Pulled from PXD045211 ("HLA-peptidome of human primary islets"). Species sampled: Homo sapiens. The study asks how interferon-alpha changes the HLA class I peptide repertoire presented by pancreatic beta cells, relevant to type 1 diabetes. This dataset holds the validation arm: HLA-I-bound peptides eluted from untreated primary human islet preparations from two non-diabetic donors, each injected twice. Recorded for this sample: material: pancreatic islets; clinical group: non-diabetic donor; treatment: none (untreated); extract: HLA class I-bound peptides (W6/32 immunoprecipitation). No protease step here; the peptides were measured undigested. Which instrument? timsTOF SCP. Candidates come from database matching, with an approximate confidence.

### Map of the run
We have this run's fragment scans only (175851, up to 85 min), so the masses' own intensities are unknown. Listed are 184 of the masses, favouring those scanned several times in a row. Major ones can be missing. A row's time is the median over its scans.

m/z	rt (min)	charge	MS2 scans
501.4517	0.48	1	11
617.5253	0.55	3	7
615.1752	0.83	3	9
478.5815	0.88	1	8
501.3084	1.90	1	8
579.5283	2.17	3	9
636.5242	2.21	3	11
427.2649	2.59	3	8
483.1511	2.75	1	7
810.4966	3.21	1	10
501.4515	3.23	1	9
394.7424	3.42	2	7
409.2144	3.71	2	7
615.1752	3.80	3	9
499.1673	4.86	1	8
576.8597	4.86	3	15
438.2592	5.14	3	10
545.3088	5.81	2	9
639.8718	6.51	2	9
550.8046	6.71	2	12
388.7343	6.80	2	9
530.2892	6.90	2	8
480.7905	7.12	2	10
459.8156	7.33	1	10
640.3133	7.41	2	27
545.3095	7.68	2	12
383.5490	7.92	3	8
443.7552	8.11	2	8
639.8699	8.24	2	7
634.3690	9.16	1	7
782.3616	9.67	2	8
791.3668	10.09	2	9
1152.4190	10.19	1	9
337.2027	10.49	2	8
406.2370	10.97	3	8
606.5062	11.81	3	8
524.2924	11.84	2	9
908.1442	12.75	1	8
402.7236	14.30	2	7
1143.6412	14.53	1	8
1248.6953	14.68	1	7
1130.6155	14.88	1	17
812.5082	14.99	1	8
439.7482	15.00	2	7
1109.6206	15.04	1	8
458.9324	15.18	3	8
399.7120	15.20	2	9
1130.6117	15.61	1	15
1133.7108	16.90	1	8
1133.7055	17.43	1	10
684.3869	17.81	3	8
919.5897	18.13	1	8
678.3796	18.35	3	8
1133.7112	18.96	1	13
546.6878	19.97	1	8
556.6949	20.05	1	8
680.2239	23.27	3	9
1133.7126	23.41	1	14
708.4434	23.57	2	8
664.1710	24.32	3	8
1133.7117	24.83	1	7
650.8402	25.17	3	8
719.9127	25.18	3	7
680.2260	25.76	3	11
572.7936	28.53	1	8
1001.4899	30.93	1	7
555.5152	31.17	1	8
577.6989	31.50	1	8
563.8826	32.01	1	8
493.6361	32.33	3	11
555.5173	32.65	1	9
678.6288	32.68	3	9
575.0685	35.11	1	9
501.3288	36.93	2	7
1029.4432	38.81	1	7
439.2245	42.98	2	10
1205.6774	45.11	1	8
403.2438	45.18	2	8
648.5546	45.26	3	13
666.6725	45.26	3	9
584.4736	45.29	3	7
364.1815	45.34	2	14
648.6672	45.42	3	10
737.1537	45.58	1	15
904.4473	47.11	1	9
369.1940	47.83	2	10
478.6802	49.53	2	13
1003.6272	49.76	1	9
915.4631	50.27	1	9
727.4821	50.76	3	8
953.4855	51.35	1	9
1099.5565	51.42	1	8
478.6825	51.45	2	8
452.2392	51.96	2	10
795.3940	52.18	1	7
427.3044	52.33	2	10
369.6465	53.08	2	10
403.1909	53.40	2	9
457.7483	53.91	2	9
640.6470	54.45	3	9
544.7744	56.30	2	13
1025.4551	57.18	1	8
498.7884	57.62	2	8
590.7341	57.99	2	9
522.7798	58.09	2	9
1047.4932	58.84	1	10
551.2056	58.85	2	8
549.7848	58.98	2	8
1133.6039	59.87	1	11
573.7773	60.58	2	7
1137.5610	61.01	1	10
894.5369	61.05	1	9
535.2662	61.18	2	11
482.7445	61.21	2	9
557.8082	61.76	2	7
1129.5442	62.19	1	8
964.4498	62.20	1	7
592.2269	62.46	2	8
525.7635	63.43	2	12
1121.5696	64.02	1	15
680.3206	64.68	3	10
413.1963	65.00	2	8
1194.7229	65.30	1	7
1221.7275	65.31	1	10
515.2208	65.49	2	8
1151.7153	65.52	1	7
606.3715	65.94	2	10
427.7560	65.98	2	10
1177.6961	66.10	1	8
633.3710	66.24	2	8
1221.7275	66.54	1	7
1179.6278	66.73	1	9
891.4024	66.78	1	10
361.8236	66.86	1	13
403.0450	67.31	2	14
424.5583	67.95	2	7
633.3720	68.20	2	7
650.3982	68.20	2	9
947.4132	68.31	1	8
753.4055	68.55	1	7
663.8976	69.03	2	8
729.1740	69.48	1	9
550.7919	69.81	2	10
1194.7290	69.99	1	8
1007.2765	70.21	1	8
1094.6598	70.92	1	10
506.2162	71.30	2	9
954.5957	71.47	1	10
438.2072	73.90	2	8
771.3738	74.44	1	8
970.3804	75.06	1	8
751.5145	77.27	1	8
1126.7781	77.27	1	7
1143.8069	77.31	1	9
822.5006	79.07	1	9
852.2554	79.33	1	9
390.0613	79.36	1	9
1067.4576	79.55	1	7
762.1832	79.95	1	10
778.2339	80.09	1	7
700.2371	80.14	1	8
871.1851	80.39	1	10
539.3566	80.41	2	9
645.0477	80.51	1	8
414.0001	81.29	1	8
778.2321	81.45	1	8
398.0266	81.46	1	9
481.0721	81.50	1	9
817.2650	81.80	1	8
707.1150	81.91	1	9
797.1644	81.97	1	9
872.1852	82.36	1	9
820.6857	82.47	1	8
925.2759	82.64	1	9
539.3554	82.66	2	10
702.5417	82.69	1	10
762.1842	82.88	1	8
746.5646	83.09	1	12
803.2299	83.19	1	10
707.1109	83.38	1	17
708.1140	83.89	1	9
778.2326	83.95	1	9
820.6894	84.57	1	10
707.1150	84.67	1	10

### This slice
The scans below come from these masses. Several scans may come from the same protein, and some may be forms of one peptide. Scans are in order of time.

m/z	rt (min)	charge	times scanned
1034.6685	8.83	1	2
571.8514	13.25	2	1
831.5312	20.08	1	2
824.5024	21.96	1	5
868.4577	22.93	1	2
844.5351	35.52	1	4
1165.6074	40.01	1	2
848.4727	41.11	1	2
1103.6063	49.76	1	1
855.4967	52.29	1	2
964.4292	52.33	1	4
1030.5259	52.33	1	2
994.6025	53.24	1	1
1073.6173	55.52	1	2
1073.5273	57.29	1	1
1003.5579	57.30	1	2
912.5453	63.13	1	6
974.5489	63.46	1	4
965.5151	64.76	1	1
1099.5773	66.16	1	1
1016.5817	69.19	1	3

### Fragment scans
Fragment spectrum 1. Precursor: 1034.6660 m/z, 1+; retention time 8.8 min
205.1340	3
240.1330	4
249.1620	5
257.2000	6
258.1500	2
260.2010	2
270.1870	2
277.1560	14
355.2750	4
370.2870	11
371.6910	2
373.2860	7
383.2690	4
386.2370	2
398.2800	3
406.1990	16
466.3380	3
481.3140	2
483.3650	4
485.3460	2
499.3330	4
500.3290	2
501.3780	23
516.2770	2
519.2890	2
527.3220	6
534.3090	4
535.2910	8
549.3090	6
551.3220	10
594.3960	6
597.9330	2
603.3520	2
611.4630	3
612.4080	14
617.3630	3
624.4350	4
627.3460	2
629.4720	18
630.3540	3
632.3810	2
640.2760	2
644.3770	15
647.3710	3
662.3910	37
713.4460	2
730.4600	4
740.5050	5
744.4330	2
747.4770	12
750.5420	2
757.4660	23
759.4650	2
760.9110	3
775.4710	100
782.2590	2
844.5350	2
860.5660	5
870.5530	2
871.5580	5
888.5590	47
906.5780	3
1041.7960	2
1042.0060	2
Labelled peaks:
260.20: y2+ +LK
373.29: y3+ +L
501.38: y4+ +K
629.47: y5+ +K
277.16: b2+ +LY
406.20: b3+ +E
662.39: b5+ +KK
775.47: b6+ +L
888.56: b7+ +L
355.28: y3-H2O+
483.37: y4-H2O+
740.51: y6-H2O+
516.28: b4-H2O+
644.38: b5-H2O+
757.47: b6-H2O+
870.55: b7-H2O+
249.16: a2+
747.48: a6+
860.57: a7+
240.13: internal EK-H2O
257.20: internal KK
258.15: internal EK
370.29: internal KKL
386.24: internal EKK
499.33: internal EKKL
549.31: internal YEKK
500.33: internal EKKL 13C
Best hit: LYEKKLLK [0.99]
Protein: Lamina-associated polypeptide 2, isoforms beta/gamma (TMPO, P42167) (or a close relative)

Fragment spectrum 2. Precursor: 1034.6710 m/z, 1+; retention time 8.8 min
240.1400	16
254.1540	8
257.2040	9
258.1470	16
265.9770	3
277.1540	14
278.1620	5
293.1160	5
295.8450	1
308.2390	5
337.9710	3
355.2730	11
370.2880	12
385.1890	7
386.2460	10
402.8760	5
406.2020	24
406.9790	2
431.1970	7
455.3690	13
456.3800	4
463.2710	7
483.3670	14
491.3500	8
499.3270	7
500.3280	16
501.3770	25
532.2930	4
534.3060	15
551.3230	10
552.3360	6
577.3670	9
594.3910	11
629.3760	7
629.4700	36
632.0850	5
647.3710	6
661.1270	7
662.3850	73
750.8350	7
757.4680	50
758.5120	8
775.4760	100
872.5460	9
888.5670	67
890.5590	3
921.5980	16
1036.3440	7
The same precursor as scan 1 and at about the same time. Recurring here: scan 1's b2+, b3+, b5+, b6+, b7+, y4+ and y5+.
Labelled peaks:
501.38: y4+
629.47: y5+ +K
758.51: y6+ +E
921.60: y7+ +Y
277.15: b2+ +LY
406.20: b3+ +E
534.31: b4+ +K
662.39: b5+ +K
775.48: b6+ +L
888.57: b7+ +L
355.27: y3-H2O+
483.37: y4-H2O+
757.47: b6-H2O+
240.14: internal EK-H2O
258.15: internal EK
293.12: internal YE
370.29: internal KKL
386.25: internal EKK
499.33: internal EKKL
278.16: b2+ 13C
Best hit: LYEKKLLK [0.99]
Protein: Lamina-associated polypeptide 2, isoforms beta/gamma (TMPO, P42167) (or a close relative)

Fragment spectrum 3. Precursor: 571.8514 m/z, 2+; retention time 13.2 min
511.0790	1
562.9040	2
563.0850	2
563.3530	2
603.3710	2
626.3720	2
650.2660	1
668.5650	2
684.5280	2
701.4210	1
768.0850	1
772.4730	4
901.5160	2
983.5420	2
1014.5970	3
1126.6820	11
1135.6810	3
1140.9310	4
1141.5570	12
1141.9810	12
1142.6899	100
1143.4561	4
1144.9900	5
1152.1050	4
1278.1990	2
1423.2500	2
Labelled peaks: no assignments
Best hit: no reliable match

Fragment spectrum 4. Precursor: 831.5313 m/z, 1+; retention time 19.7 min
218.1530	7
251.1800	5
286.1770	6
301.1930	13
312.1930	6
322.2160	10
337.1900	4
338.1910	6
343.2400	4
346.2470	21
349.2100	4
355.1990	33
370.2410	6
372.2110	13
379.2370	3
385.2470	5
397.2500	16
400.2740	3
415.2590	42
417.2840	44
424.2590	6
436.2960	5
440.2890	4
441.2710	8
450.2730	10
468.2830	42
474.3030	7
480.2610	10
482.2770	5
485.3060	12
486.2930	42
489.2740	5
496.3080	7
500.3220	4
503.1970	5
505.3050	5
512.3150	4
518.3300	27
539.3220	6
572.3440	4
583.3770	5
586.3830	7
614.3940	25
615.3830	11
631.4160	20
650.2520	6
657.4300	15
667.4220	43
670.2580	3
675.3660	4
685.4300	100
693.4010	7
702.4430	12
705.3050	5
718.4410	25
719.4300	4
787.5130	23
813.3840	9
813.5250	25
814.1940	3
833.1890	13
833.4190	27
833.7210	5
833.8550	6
Labelled peaks:
218.15: y2+ +AK
346.25: y3+ +K
417.28: y4+ +A
518.33: y5+ +T
631.42: y6+ +I
718.44: y7+ +S
415.26: b4+
486.29: b5+ +A
614.39: b6+ +K
685.43: b7+ +A
500.32: y5-H2O+
397.25: b4-H2O+
468.28: b5-H2O+
667.42: b7-H2O+
657.43: a7+
813.53: precursor-H2O+
286.18: internal ITA
301.19: internal TAK
Best hit: LSITAKAK [0.99]
Protein: 26S proteasome non-ATPase regulatory subunit 1 (PSMD1, Q99460)

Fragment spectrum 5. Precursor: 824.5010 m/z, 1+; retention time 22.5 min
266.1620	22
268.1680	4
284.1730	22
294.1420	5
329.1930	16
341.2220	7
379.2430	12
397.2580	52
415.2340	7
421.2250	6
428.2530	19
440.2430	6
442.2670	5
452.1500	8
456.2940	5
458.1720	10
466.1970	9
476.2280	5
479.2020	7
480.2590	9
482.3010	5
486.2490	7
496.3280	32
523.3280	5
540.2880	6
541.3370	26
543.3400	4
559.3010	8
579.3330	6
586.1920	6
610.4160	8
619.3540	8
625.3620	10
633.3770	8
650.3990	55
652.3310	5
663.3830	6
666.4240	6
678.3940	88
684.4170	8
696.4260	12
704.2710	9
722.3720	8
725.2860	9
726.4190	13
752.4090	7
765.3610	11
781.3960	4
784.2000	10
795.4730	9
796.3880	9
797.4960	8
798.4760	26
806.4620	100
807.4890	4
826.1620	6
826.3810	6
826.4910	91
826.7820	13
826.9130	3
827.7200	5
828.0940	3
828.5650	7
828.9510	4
Labelled peaks:
284.17: y2+ +HK
397.26: y3+ +I
496.33: y4+ +V
625.36: y5+ +E
428.25: b4+
541.34: b5+ +I
678.39: b6+ +H
266.16: y2-H2O+
379.24: y3-H2O+
523.33: b5-H2O+
650.40: a6+
Best hit: AKEVIHK [0.55]; or ASLGVIHK [0.30]; or SQIVLHK [0.05]
The evidence is split between these peptides.

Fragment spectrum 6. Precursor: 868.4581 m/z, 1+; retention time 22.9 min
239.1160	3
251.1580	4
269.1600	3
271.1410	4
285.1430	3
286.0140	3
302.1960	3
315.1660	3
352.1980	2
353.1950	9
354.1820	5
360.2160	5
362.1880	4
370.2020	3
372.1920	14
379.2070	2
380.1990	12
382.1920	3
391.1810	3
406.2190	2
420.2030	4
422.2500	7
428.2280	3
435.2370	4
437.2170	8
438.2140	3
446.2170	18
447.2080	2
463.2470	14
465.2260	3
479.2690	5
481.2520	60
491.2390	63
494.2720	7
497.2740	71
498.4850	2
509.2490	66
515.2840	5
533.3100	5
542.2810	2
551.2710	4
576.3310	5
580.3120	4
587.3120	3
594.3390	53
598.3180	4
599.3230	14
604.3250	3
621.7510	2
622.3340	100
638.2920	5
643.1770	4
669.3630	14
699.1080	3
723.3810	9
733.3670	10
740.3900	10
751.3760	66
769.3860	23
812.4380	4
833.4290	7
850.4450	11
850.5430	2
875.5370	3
Labelled peaks:
360.22: y3+ +LEV
497.27: y4+ +H
598.32: y5+ +T
669.36: y6+ +A
740.39: y7+ +A
271.14: b4+
372.19: b5+ +T
509.25: b6+ +H
622.33: b7+ +L
751.38: b8+ +E
479.27: y4-H2O+
580.31: y5-H2O+
354.18: b5-H2O+
491.24: b6-H2O+
604.33: b7-H2O+
733.37: b8-H2O+
481.25: a6+
594.34: a7+
723.38: a8+
850.45: precursor-H2O+
239.12: internal TH
315.17: internal AAAT
352.20: internal THL
362.19: internal HLE-H2O
380.20: internal HLE
Best hit: GAAATHLEV [0.99]
Protein: GPI-anchor transamidase component PIGS (PIGS, Q96S52)

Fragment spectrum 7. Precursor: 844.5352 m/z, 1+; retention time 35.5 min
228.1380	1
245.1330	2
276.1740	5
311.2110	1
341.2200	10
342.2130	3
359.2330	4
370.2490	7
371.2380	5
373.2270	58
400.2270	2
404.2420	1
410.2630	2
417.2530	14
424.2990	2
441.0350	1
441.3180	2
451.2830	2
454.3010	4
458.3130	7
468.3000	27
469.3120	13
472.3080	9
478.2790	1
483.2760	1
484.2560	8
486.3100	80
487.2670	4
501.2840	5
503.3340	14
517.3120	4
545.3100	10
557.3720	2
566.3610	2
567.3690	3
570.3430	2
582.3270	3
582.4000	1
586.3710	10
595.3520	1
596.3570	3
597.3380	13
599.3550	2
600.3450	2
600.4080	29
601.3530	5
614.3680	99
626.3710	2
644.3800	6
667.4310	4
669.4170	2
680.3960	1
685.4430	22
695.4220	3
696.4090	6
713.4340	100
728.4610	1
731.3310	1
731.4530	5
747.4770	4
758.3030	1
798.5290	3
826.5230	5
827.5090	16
Labelled peaks:
359.23: y3+ +QVL
472.31: y4+ +I
600.41: y5+ +K
747.48: y6+ +F
245.13: b2+ +PF
373.23: b3+ +K
486.31: b4+ +I
614.37: b5+ +Q
713.43: b6+ +V
341.22: y3-H2O+
454.30: y4-H2O+
468.30: b4-H2O+
596.36: b5-H2O+
597.34: b5-NH3+
695.42: b6-H2O+
696.41: b6-NH3+
458.31: a4+
586.37: a5+
685.44: a6+
826.52: precursor-H2O+
827.51: precursor-NH3+
228.14: internal QV
276.17: internal FK
370.25: internal KIQ
469.31: internal KIQV
517.31: internal FKIQ
Best hit: PFKIQVL [0.90]

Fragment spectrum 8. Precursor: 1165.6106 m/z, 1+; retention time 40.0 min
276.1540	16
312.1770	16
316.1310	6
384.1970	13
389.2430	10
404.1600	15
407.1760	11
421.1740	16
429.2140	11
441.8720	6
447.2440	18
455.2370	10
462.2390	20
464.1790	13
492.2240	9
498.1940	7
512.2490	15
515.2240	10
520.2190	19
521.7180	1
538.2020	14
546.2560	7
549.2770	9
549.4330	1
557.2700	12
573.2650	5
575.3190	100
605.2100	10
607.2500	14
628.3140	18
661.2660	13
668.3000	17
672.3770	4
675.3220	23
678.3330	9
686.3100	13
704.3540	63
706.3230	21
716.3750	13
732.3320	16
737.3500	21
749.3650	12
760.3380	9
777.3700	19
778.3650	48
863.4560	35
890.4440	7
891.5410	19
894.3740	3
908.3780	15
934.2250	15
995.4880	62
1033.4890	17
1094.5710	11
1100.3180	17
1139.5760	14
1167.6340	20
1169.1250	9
Labelled peaks:
276.15: y2+ +EK
389.24: y3+ +L
575.32: y4+ +W
704.35: y5+ +E
995.49: y7+ +YQ
1094.57: y8+ +V
462.24: b4+
777.37: b6+ +EW
890.44: b7+ +L
573.27: b5-H2O+
760.34: b6-NH3+
749.37: a6+
421.17: internal YQE
429.21: internal EWL
557.27: internal QEWL
607.25: internal YQEW
Best hit: AVYQEWLEK [0.99]
Protein: Microtubule-associated protein 9 (MAP9, Q49MG5)

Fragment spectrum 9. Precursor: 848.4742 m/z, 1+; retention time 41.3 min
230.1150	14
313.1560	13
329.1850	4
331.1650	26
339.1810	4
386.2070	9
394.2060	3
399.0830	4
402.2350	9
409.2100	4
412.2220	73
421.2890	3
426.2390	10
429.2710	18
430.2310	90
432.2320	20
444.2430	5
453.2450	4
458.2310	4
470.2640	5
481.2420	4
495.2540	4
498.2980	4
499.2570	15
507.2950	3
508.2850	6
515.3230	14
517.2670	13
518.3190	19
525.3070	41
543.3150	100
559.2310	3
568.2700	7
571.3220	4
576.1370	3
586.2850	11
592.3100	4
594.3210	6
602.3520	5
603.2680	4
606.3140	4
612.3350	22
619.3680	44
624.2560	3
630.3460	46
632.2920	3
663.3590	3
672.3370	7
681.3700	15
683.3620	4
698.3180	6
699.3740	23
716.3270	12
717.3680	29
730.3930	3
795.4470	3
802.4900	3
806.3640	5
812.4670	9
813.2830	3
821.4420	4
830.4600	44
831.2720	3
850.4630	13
Labelled peaks:
518.32: y5+
619.37: y6+ +T
230.12: b2+ +TQ
331.17: b3+ +T
430.23: b4+ +V
543.32: b5+ +I
630.35: b6+ +S
730.39: y7-NH3+
412.22: b4-H2O+
525.31: b5-H2O+
612.34: b6-H2O+
699.37: b7-H2O+
402.24: a4+
515.32: a5+
602.35: a6+
830.46: precursor-H2O+
329.19: internal QTV
Best hit: TQTVISSI [0.99]
Protein: Zinc finger protein 106 (ZNF106, Q9H2Y7)

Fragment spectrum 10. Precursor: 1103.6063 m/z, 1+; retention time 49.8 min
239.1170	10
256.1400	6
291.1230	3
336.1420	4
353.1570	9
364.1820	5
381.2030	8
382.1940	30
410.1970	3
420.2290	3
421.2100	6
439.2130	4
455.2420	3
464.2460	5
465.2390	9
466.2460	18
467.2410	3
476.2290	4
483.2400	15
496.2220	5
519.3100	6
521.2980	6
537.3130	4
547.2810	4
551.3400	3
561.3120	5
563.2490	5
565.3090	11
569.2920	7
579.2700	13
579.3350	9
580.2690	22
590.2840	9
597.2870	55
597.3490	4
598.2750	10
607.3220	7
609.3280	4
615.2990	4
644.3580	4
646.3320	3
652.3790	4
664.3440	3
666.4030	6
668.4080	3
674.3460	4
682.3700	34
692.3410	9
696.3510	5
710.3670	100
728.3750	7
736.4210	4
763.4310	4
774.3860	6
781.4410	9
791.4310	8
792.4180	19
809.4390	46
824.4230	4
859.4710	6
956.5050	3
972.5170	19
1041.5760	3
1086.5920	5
Labelled peaks:
859.47: y7+
382.19: b3+ +MLH
483.24: b4+ +T
597.29: b5+ +N
710.37: b6+ +L
809.44: b7+ +V
972.52: b8+ +Y
465.24: b4-H2O+
579.27: b5-H2O+
580.27: b5-NH3+
791.43: b7-H2O+
792.42: b7-NH3+
455.24: a4+
569.29: a5+
682.37: a6+
781.44: a7+
1086.59: precursor-NH3+
239.12: internal HT
353.16: internal HTN
466.25: internal LHTN
467.24: internal LHTN 13C
Best hit: MLHTNLVYL [0.99]
Protein: Protein SSXT (SS18, Q15532)

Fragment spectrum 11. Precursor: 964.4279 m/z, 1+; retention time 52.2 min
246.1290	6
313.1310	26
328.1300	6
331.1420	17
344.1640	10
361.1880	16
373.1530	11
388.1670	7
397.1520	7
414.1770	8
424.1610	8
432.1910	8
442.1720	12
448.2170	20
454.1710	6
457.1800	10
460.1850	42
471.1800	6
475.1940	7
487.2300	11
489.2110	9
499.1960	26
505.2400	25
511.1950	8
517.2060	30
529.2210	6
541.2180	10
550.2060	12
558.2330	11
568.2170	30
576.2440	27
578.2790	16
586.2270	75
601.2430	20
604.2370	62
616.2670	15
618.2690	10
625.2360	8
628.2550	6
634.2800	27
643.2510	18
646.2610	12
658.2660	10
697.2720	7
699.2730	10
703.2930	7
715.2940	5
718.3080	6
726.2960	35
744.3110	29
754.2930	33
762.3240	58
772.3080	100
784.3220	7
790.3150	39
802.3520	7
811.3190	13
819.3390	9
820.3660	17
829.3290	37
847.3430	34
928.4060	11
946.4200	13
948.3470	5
Labelled peaks:
361.19: y3+ +WGV
448.22: y4+ +S
505.24: y5+ +G
634.28: y6+ +E
820.37: y7+ +W
331.14: b3+ +GSW
460.19: b4+ +E
517.21: b5+ +G
604.24: b6+ +S
790.32: b7+ +W
847.34: b8+ +G
487.23: y5-H2O+
616.27: y6-H2O+
802.35: y7-H2O+
442.17: b4-H2O+
499.20: b5-H2O+
586.23: b6-H2O+
772.31: b7-H2O+
829.33: b8-H2O+
432.19: a4+
489.21: a5+
576.24: a6+
762.32: a7+
819.34: a8+
946.42: precursor-H2O+
373.15: internal WEG
388.17: internal GSWG
Best hit: GSWEGSWGV [0.99]
Protein: Lanosterol synthase (LSS, P48449)

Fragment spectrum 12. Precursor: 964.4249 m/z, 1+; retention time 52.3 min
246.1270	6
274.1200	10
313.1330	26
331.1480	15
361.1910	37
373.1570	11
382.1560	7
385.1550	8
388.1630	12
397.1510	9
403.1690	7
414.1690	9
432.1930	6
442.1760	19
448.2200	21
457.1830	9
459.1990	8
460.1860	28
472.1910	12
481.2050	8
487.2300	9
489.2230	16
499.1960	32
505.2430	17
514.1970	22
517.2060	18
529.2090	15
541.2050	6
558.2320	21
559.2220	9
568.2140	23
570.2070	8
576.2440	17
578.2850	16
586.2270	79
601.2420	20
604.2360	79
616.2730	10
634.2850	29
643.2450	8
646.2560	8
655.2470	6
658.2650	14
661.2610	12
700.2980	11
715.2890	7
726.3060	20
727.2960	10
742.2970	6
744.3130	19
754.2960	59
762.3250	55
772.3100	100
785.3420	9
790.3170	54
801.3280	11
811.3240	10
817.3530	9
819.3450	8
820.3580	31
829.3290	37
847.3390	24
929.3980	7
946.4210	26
Same precursor as scan 11 and at about the same time. The peaks in common include scan 11's b6+, b7+, b8+, y3+, y4+, y5+, y6+ and y7+.
Labelled peaks:
361.19: y3+ +WGV
448.22: y4+ +S
505.24: y5+ +G
634.29: y6+ +E
820.36: y7+ +W
460.19: b4+
517.21: b5+ +G
604.24: b6+ +S
790.32: b7+ +W
847.34: b8+ +G
487.23: y5-H2O+
616.27: y6-H2O+
442.18: b4-H2O+
499.20: b5-H2O+
586.23: b6-H2O+
772.31: b7-H2O+
829.33: b8-H2O+
432.19: a4+
576.24: a6+
762.33: a7+
819.35: a8+
246.13: internal SW-CO
274.12: internal SW
373.16: internal WEG
385.16: internal SWE-H2O
388.16: internal GSWG
403.17: internal SWE
Best hit: GSWEGSWGV [0.99]
Protein: Lanosterol synthase (LSS, P48449)

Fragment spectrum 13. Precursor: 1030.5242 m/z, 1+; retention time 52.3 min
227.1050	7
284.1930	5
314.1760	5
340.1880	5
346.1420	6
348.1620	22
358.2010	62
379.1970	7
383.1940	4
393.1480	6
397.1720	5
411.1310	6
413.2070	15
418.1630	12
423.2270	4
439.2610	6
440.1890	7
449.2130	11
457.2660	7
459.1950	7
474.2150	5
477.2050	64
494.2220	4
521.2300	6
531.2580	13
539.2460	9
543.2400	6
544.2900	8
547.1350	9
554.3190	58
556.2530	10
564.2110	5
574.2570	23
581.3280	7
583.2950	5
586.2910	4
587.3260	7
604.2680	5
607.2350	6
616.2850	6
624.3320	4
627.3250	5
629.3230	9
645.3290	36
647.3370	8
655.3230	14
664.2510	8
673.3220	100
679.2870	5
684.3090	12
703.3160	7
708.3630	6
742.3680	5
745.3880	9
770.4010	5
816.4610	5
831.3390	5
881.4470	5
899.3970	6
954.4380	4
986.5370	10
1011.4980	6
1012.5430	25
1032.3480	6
Labelled peaks:
358.20: y3+ +PEL
457.27: y4+ +V
554.32: y5+ +P
348.16: b3+ +SM(ox)L
477.21: b4+ +E
574.26: b5+ +P
673.32: b6+ +V
340.19: y3-H2O+
439.26: y4-H2O+
413.21: b4-CH4SO+
459.20: b4-H2O+
556.25: b5-H2O+
655.32: b6-H2O+
449.21: a4+
645.33: a6+
227.11: internal EP
423.23: internal EPVP
Best hit: SM(ox)LEPVPEL [0.99]
Protein: Ubiquitin conjugation factor E4 B (UBE4B, O95155)

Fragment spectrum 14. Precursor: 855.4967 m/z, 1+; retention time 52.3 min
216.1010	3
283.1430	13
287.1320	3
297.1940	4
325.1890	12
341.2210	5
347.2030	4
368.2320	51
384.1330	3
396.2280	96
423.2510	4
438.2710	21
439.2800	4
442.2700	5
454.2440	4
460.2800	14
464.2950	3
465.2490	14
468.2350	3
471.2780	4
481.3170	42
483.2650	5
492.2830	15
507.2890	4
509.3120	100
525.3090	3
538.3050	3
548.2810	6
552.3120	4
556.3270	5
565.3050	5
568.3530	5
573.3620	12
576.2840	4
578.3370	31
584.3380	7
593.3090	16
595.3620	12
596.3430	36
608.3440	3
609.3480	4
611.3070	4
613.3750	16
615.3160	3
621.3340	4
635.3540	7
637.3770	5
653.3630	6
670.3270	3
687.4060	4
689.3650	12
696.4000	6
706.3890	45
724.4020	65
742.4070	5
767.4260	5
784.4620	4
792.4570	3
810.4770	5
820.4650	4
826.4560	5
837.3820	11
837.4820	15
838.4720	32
Labelled peaks:
460.28: y4+
573.36: y5+ +I
687.41: y6+ +N
784.46: y7+ +P
283.14: b3+ +APN
396.23: b4+ +I
509.31: b5+ +I
596.34: b6+ +S
724.40: b7+ +Q
442.27: y4-H2O+
767.43: y7-NH3+
492.28: b5-NH3+
578.34: b6-H2O+
706.39: b7-H2O+
368.23: a4+
481.32: a5+
568.35: a6+
696.40: a7+
837.48: precursor-H2O+
838.47: precursor-NH3+
216.10: internal SQ
325.19: internal PNI
341.22: internal NII
438.27: internal PNII
525.31: internal PNIIS
653.36: internal PNIISQ
439.28: internal PNII 13C
Best hit: APNIISQL [0.99]
Protein: Peroxiredoxin-5, mitochondrial (PRDX5, P30044)

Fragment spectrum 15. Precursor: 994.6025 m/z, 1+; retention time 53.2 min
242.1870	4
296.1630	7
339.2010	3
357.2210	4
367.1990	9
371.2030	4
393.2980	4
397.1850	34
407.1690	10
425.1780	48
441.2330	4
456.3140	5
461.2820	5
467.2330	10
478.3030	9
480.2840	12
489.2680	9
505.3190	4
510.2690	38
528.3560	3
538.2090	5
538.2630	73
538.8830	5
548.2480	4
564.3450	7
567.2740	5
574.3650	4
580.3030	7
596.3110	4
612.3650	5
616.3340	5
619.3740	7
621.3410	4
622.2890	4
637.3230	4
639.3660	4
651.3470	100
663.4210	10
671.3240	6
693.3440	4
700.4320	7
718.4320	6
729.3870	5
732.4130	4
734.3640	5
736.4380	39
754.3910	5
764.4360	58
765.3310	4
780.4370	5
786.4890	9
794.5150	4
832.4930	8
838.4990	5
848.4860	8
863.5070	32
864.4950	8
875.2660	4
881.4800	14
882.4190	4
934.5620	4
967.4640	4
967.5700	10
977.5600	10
Labelled peaks:
794.52: y7+
425.18: b4+
538.26: b5+ +I
651.35: b6+ +I
764.44: b7+ +L
863.51: b8+ +V
407.17: b4-H2O+
397.19: a4+
510.27: a5+
736.44: a7+
977.56: precursor-NH3+
467.23: internal ESHI
Best hit: AESHIILVL [0.90]

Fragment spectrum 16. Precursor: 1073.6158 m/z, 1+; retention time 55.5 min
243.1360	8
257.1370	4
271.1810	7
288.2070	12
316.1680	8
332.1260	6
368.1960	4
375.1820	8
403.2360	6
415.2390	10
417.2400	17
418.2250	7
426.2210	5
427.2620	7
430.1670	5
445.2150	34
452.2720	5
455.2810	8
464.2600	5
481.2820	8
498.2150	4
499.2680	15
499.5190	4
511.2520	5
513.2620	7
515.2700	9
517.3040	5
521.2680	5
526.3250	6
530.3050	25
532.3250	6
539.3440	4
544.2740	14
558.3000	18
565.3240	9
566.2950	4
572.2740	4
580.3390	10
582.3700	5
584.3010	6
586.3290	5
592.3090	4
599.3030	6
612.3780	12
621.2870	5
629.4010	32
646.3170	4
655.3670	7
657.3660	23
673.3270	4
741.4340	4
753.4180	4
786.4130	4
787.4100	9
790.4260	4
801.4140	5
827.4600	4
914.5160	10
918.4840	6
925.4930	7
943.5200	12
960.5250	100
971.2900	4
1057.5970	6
Labelled peaks:
288.21: y2+ +RL
629.40: y5+ +LVE
316.17: b3+ +AMI
445.22: b4+ +E
558.30: b5+ +L
657.37: b6+ +V
786.41: b7+ +E
612.38: y5-NH3+
925.49: b8-NH3+
530.31: a5+
Best hit: AMIELVERL [0.65]; or LMEAVLERI [0.35]
The evidence is split between these peptides.
Protein: Tripartite motif-containing protein 44 (TRIM44, Q96DX7), if the peptide is right

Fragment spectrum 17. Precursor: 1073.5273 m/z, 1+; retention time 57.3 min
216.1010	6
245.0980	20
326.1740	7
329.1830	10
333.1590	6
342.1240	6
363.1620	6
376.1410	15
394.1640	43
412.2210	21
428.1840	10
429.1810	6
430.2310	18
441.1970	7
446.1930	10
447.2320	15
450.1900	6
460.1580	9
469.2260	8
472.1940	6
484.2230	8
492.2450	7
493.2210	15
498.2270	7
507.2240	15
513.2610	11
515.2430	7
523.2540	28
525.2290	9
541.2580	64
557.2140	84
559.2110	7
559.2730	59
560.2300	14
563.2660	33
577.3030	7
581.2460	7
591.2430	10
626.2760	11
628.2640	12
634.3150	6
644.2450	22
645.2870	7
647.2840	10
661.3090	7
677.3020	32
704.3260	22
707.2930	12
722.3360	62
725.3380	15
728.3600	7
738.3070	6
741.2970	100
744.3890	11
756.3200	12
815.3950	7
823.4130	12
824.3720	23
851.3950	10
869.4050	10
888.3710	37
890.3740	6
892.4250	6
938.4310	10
Labelled peaks:
216.10: b2+ +SQ
329.18: b3+ +I
430.23: b4+ +T
559.27: b5+ +E
722.34: b6+ +Y
869.41: b7+ +F
626.28: y5-H2O+
412.22: b4-H2O+
541.26: b5-H2O+
704.33: b6-H2O+
851.40: b7-H2O+
938.43: b8-H2O+
394.16: internal TEY
Best hit: SQITEYFSV [0.99]
Protein: CCR4-NOT transcription complex subunit 11 (CNOT11, Q9UKZ1)

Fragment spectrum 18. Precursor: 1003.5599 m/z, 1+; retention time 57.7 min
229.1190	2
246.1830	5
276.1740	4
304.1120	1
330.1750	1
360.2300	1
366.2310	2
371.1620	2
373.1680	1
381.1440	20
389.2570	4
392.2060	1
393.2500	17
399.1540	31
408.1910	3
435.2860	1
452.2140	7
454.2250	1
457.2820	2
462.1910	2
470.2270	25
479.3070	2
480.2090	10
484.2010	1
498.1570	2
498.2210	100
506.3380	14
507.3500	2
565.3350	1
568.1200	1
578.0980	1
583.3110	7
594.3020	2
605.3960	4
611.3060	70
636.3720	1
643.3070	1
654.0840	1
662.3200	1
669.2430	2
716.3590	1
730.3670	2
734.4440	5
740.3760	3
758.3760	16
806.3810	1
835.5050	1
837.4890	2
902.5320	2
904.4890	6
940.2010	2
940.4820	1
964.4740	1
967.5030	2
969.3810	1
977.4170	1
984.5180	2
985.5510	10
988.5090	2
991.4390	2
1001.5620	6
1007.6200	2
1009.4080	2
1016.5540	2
Labelled peaks:
246.18: y2+ +KV
393.25: y3+ +F
506.34: y4+ +I
605.40: y5+ +V
734.44: y6+ +E
835.51: y7+ +T
399.15: b4+
498.22: b5+ +V
611.31: b6+ +I
758.38: b7+ +F
381.14: b4-H2O+
480.21: b5-H2O+
740.38: b7-H2O+
371.16: a4+
470.23: a5+
583.31: a6+
985.55: precursor-H2O+
229.12: internal EV
276.17: internal FK
360.23: internal VIF
389.26: internal IFK
507.35: y4+ 13C
Best hit: (pyro)-QGTEVIFKV [0.99]
Protein: TBC1 domain family member 1 (TBC1D1, Q86TI0) (or a close relative)

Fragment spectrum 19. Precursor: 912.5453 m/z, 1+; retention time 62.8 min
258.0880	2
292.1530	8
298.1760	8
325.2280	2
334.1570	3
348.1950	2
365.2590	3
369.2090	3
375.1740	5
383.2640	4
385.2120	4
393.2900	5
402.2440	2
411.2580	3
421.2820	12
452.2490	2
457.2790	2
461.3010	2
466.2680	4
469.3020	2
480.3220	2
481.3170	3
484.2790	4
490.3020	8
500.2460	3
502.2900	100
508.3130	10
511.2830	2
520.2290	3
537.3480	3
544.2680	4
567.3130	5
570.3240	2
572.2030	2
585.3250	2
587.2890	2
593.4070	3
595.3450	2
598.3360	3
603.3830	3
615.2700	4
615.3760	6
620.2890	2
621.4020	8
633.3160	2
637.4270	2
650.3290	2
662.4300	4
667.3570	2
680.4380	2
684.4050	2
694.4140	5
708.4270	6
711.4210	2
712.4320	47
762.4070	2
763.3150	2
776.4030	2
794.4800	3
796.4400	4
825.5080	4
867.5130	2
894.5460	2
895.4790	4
Labelled peaks:
292.15: y3+ +SSV
502.29: y5+ +PL
615.38: y6+ +L
712.43: y7+ +P
825.51: y8+ +L
298.18: b3+ +SLP
411.26: b4+ +L
508.31: b5+ +P
621.40: b6+ +L
708.43: b7+ +S
484.28: y5-H2O+
694.41: y7-H2O+
490.30: b5-H2O+
603.38: b6-H2O+
383.26: a4+
480.32: a5+
593.41: a6+
680.44: a7+
894.55: precursor-H2O+
385.21: internal PLSS
421.28: internal LPLP
595.35: internal PLPLSS
Best hit: SLPLPLSSV [0.99]
Protein: Epsin-3 (EPN3, Q9H201)

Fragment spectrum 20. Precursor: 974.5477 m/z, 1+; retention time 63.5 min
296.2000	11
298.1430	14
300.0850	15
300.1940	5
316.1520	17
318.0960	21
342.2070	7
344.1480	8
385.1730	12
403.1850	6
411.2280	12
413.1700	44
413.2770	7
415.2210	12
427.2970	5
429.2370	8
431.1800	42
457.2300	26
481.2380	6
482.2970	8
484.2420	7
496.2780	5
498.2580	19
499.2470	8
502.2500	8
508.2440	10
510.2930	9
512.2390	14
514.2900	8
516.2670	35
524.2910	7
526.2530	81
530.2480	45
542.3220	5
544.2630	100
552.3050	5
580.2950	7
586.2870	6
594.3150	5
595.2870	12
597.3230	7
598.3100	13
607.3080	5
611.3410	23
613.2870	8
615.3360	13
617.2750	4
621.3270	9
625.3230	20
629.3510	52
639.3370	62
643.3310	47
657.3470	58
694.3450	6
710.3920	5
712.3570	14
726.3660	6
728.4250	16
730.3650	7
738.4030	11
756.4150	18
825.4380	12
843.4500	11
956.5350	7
Labelled peaks:
342.21: b3+ +LLD
457.23: b4+ +D
544.26: b5+ +S
657.35: b6+ +L
756.42: b7+ +V
843.45: b8+ +S
300.19: y3-H2O+
413.28: y4-H2O+
615.34: y6-H2O+
730.37: y7-H2O+
526.25: b5-H2O+
639.34: b6-H2O+
738.40: b7-H2O+
825.44: b8-H2O+
429.24: a4+
516.27: a5+
629.35: a6+
728.43: a7+
956.54: precursor-H2O+
298.14: internal DSL-H2O
300.09: internal DDS-H2O
316.15: internal DSL
318.10: internal DDS
344.15: internal LDD
415.22: internal DSLV
431.18: internal LDDS
Best hit: LLDDSLVSI [0.99]
Protein: Peroxiredoxin-5, mitochondrial (PRDX5, P30044)

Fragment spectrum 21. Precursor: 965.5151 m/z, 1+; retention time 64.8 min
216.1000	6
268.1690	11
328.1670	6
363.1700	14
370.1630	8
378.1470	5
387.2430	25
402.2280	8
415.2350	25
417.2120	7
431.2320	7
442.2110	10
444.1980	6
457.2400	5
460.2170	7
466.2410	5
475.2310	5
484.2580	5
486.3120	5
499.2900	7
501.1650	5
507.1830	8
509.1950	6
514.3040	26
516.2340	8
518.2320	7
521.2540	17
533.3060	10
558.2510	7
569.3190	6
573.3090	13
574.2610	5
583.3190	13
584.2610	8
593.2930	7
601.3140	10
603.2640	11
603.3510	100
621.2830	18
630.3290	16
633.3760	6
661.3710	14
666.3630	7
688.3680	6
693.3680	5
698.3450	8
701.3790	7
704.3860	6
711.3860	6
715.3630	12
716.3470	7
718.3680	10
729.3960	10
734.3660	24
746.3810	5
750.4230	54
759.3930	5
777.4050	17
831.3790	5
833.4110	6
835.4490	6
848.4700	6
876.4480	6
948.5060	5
Labelled peaks:
603.35: y6+
750.42: y7+ +F
216.10: b2+ +SQ
363.17: b3+ +F
460.22: b4+ +P
573.31: b5+ +L
630.33: b6+ +G
777.41: b7+ +F
442.21: b4-H2O+
759.39: b7-H2O+
948.51: precursor-NH3+
268.17: internal PLG
415.24: internal FPLG
514.30: internal PLGFV
Best hit: SQFPLGFVA [0.99]
Protein: TBC1 domain family member 1 (TBC1D1, Q86TI0)

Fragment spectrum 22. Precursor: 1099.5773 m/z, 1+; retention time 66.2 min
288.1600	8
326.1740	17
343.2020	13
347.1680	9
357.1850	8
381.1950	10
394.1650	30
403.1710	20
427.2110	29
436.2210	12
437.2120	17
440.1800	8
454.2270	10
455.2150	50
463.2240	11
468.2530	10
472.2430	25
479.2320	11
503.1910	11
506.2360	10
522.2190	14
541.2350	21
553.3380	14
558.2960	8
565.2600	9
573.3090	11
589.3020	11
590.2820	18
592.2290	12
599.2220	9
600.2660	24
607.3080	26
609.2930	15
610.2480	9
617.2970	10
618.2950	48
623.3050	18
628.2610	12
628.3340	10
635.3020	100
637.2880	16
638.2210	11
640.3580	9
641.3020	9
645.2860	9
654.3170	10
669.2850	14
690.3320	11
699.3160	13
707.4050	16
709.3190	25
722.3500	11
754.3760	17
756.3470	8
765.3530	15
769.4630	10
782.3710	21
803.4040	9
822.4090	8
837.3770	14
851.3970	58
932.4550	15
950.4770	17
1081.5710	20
Labelled peaks:
628.33: y5+
343.20: b3+ +QIT
472.24: b4+ +E
635.30: b5+ +Y
782.37: b6+ +F
454.23: b4-H2O+
455.22: b4-NH3+
617.30: b5-H2O+
765.35: b6-NH3+
851.40: b7-H2O+
607.31: a5+
754.38: a6+
1081.57: precursor-H2O+
394.17: internal TEY
440.18: internal EYF
541.24: internal TEYF
Best hit: QITEYFSVL [0.99]
Protein: CCR4-NOT transcription complex subunit 11 (CNOT11, Q9UKZ1)

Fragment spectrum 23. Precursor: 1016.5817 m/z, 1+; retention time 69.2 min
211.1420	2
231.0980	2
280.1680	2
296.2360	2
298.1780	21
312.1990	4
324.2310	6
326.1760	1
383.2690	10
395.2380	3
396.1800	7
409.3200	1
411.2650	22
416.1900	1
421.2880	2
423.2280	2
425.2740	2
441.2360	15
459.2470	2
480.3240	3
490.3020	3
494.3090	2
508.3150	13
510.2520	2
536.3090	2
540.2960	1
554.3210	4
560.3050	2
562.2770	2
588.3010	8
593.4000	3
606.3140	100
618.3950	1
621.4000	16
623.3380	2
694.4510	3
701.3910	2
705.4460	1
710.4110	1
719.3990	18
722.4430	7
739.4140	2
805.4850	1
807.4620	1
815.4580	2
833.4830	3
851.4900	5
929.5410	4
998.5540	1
Labelled peaks:
396.18: y3+ +TEF
606.31: y5+ +PI
719.40: y6+ +L
929.54: y8+ +PI
298.18: b3+ +SPI
411.27: b4+ +L
508.32: b5+ +P
621.40: b6+ +I
722.44: b7+ +T
851.49: b8+ +E
588.30: y5-H2O+
701.39: y6-H2O+
490.30: b5-H2O+
833.48: b8-H2O+
383.27: a4+
480.32: a5+
593.40: a6+
694.45: a7+
998.55: precursor-H2O+
211.14: internal PI
231.10: internal TE
324.23: internal PIL
421.29: internal PILP
425.27: internal LPIT
441.24: internal PITE
Best hit: SPILPITEF [0.99]
Protein: Lamina-associated polypeptide 2, isoforms beta/gamma (TMPO, P42167)

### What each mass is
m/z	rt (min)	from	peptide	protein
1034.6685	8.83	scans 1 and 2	LYEKKLLK	TMPO (or a close relative)
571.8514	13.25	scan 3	unknown	-
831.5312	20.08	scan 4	LSITAKAK	PSMD1
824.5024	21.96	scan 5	AKEVIHK (uncertain)	-
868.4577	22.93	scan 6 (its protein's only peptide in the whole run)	GAAATHLEV	PIGS (rests on one peptide)
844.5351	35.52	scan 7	PFKIQVL	-
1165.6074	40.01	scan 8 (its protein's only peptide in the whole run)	AVYQEWLEK	MAP9 (rests on one peptide)
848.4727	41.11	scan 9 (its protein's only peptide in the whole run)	TQTVISSI	ZNF106 (rests on one peptide)
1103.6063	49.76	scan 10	MLHTNLVYL	SS18
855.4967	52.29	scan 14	APNIISQL	PRDX5
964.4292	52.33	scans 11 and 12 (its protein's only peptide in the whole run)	GSWEGSWGV	LSS (rests on one peptide)
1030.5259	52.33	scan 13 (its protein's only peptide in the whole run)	SM(ox)LEPVPEL	UBE4B (rests on one peptide)
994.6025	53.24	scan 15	AESHIILVL	-
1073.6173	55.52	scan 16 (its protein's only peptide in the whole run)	AMIELVERL (uncertain)	TRIM44, if the peptide is right (rests on one peptide)
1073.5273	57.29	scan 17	SQITEYFSV	CNOT11
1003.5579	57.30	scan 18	(pyro)-QGTEVIFKV	TBC1D1 (or a close relative)
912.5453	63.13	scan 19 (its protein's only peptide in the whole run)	SLPLPLSSV	EPN3 (rests on one peptide)
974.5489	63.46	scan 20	LLDDSLVSI	PRDX5
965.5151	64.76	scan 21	SQFPLGFVA	TBC1D1
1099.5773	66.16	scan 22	QITEYFSVL	CNOT11
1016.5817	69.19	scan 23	SPILPITEF	TMPO

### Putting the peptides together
- Scans 1, 2 and 23: 2 peptides of Lamina-associated polypeptide 2, isoforms beta/gamma (TMPO, P42167). These scans cover residues 141-148 and 306-314 of its 454 residues. 1 of the peptides could also come from a close relative.
- Scans 14 and 20: 2 peptides of Peroxiredoxin-5, mitochondrial (PRDX5, P30044). These scans cover residues 164-172 and 207-214 of its 214 residues.
- Scans 17 and 22: 2 peptides of CCR4-NOT transcription complex subunit 11 (CNOT11, Q9UKZ1). These scans cover residues 389-398 of its 510 residues.
- Scans 18 and 21: 2 peptides of TBC1 domain family member 1 (TBC1D1, Q86TI0). These scans cover residues 976-984 and 993-1001 of its 1168 residues. 1 of the peptides could also come from a close relative.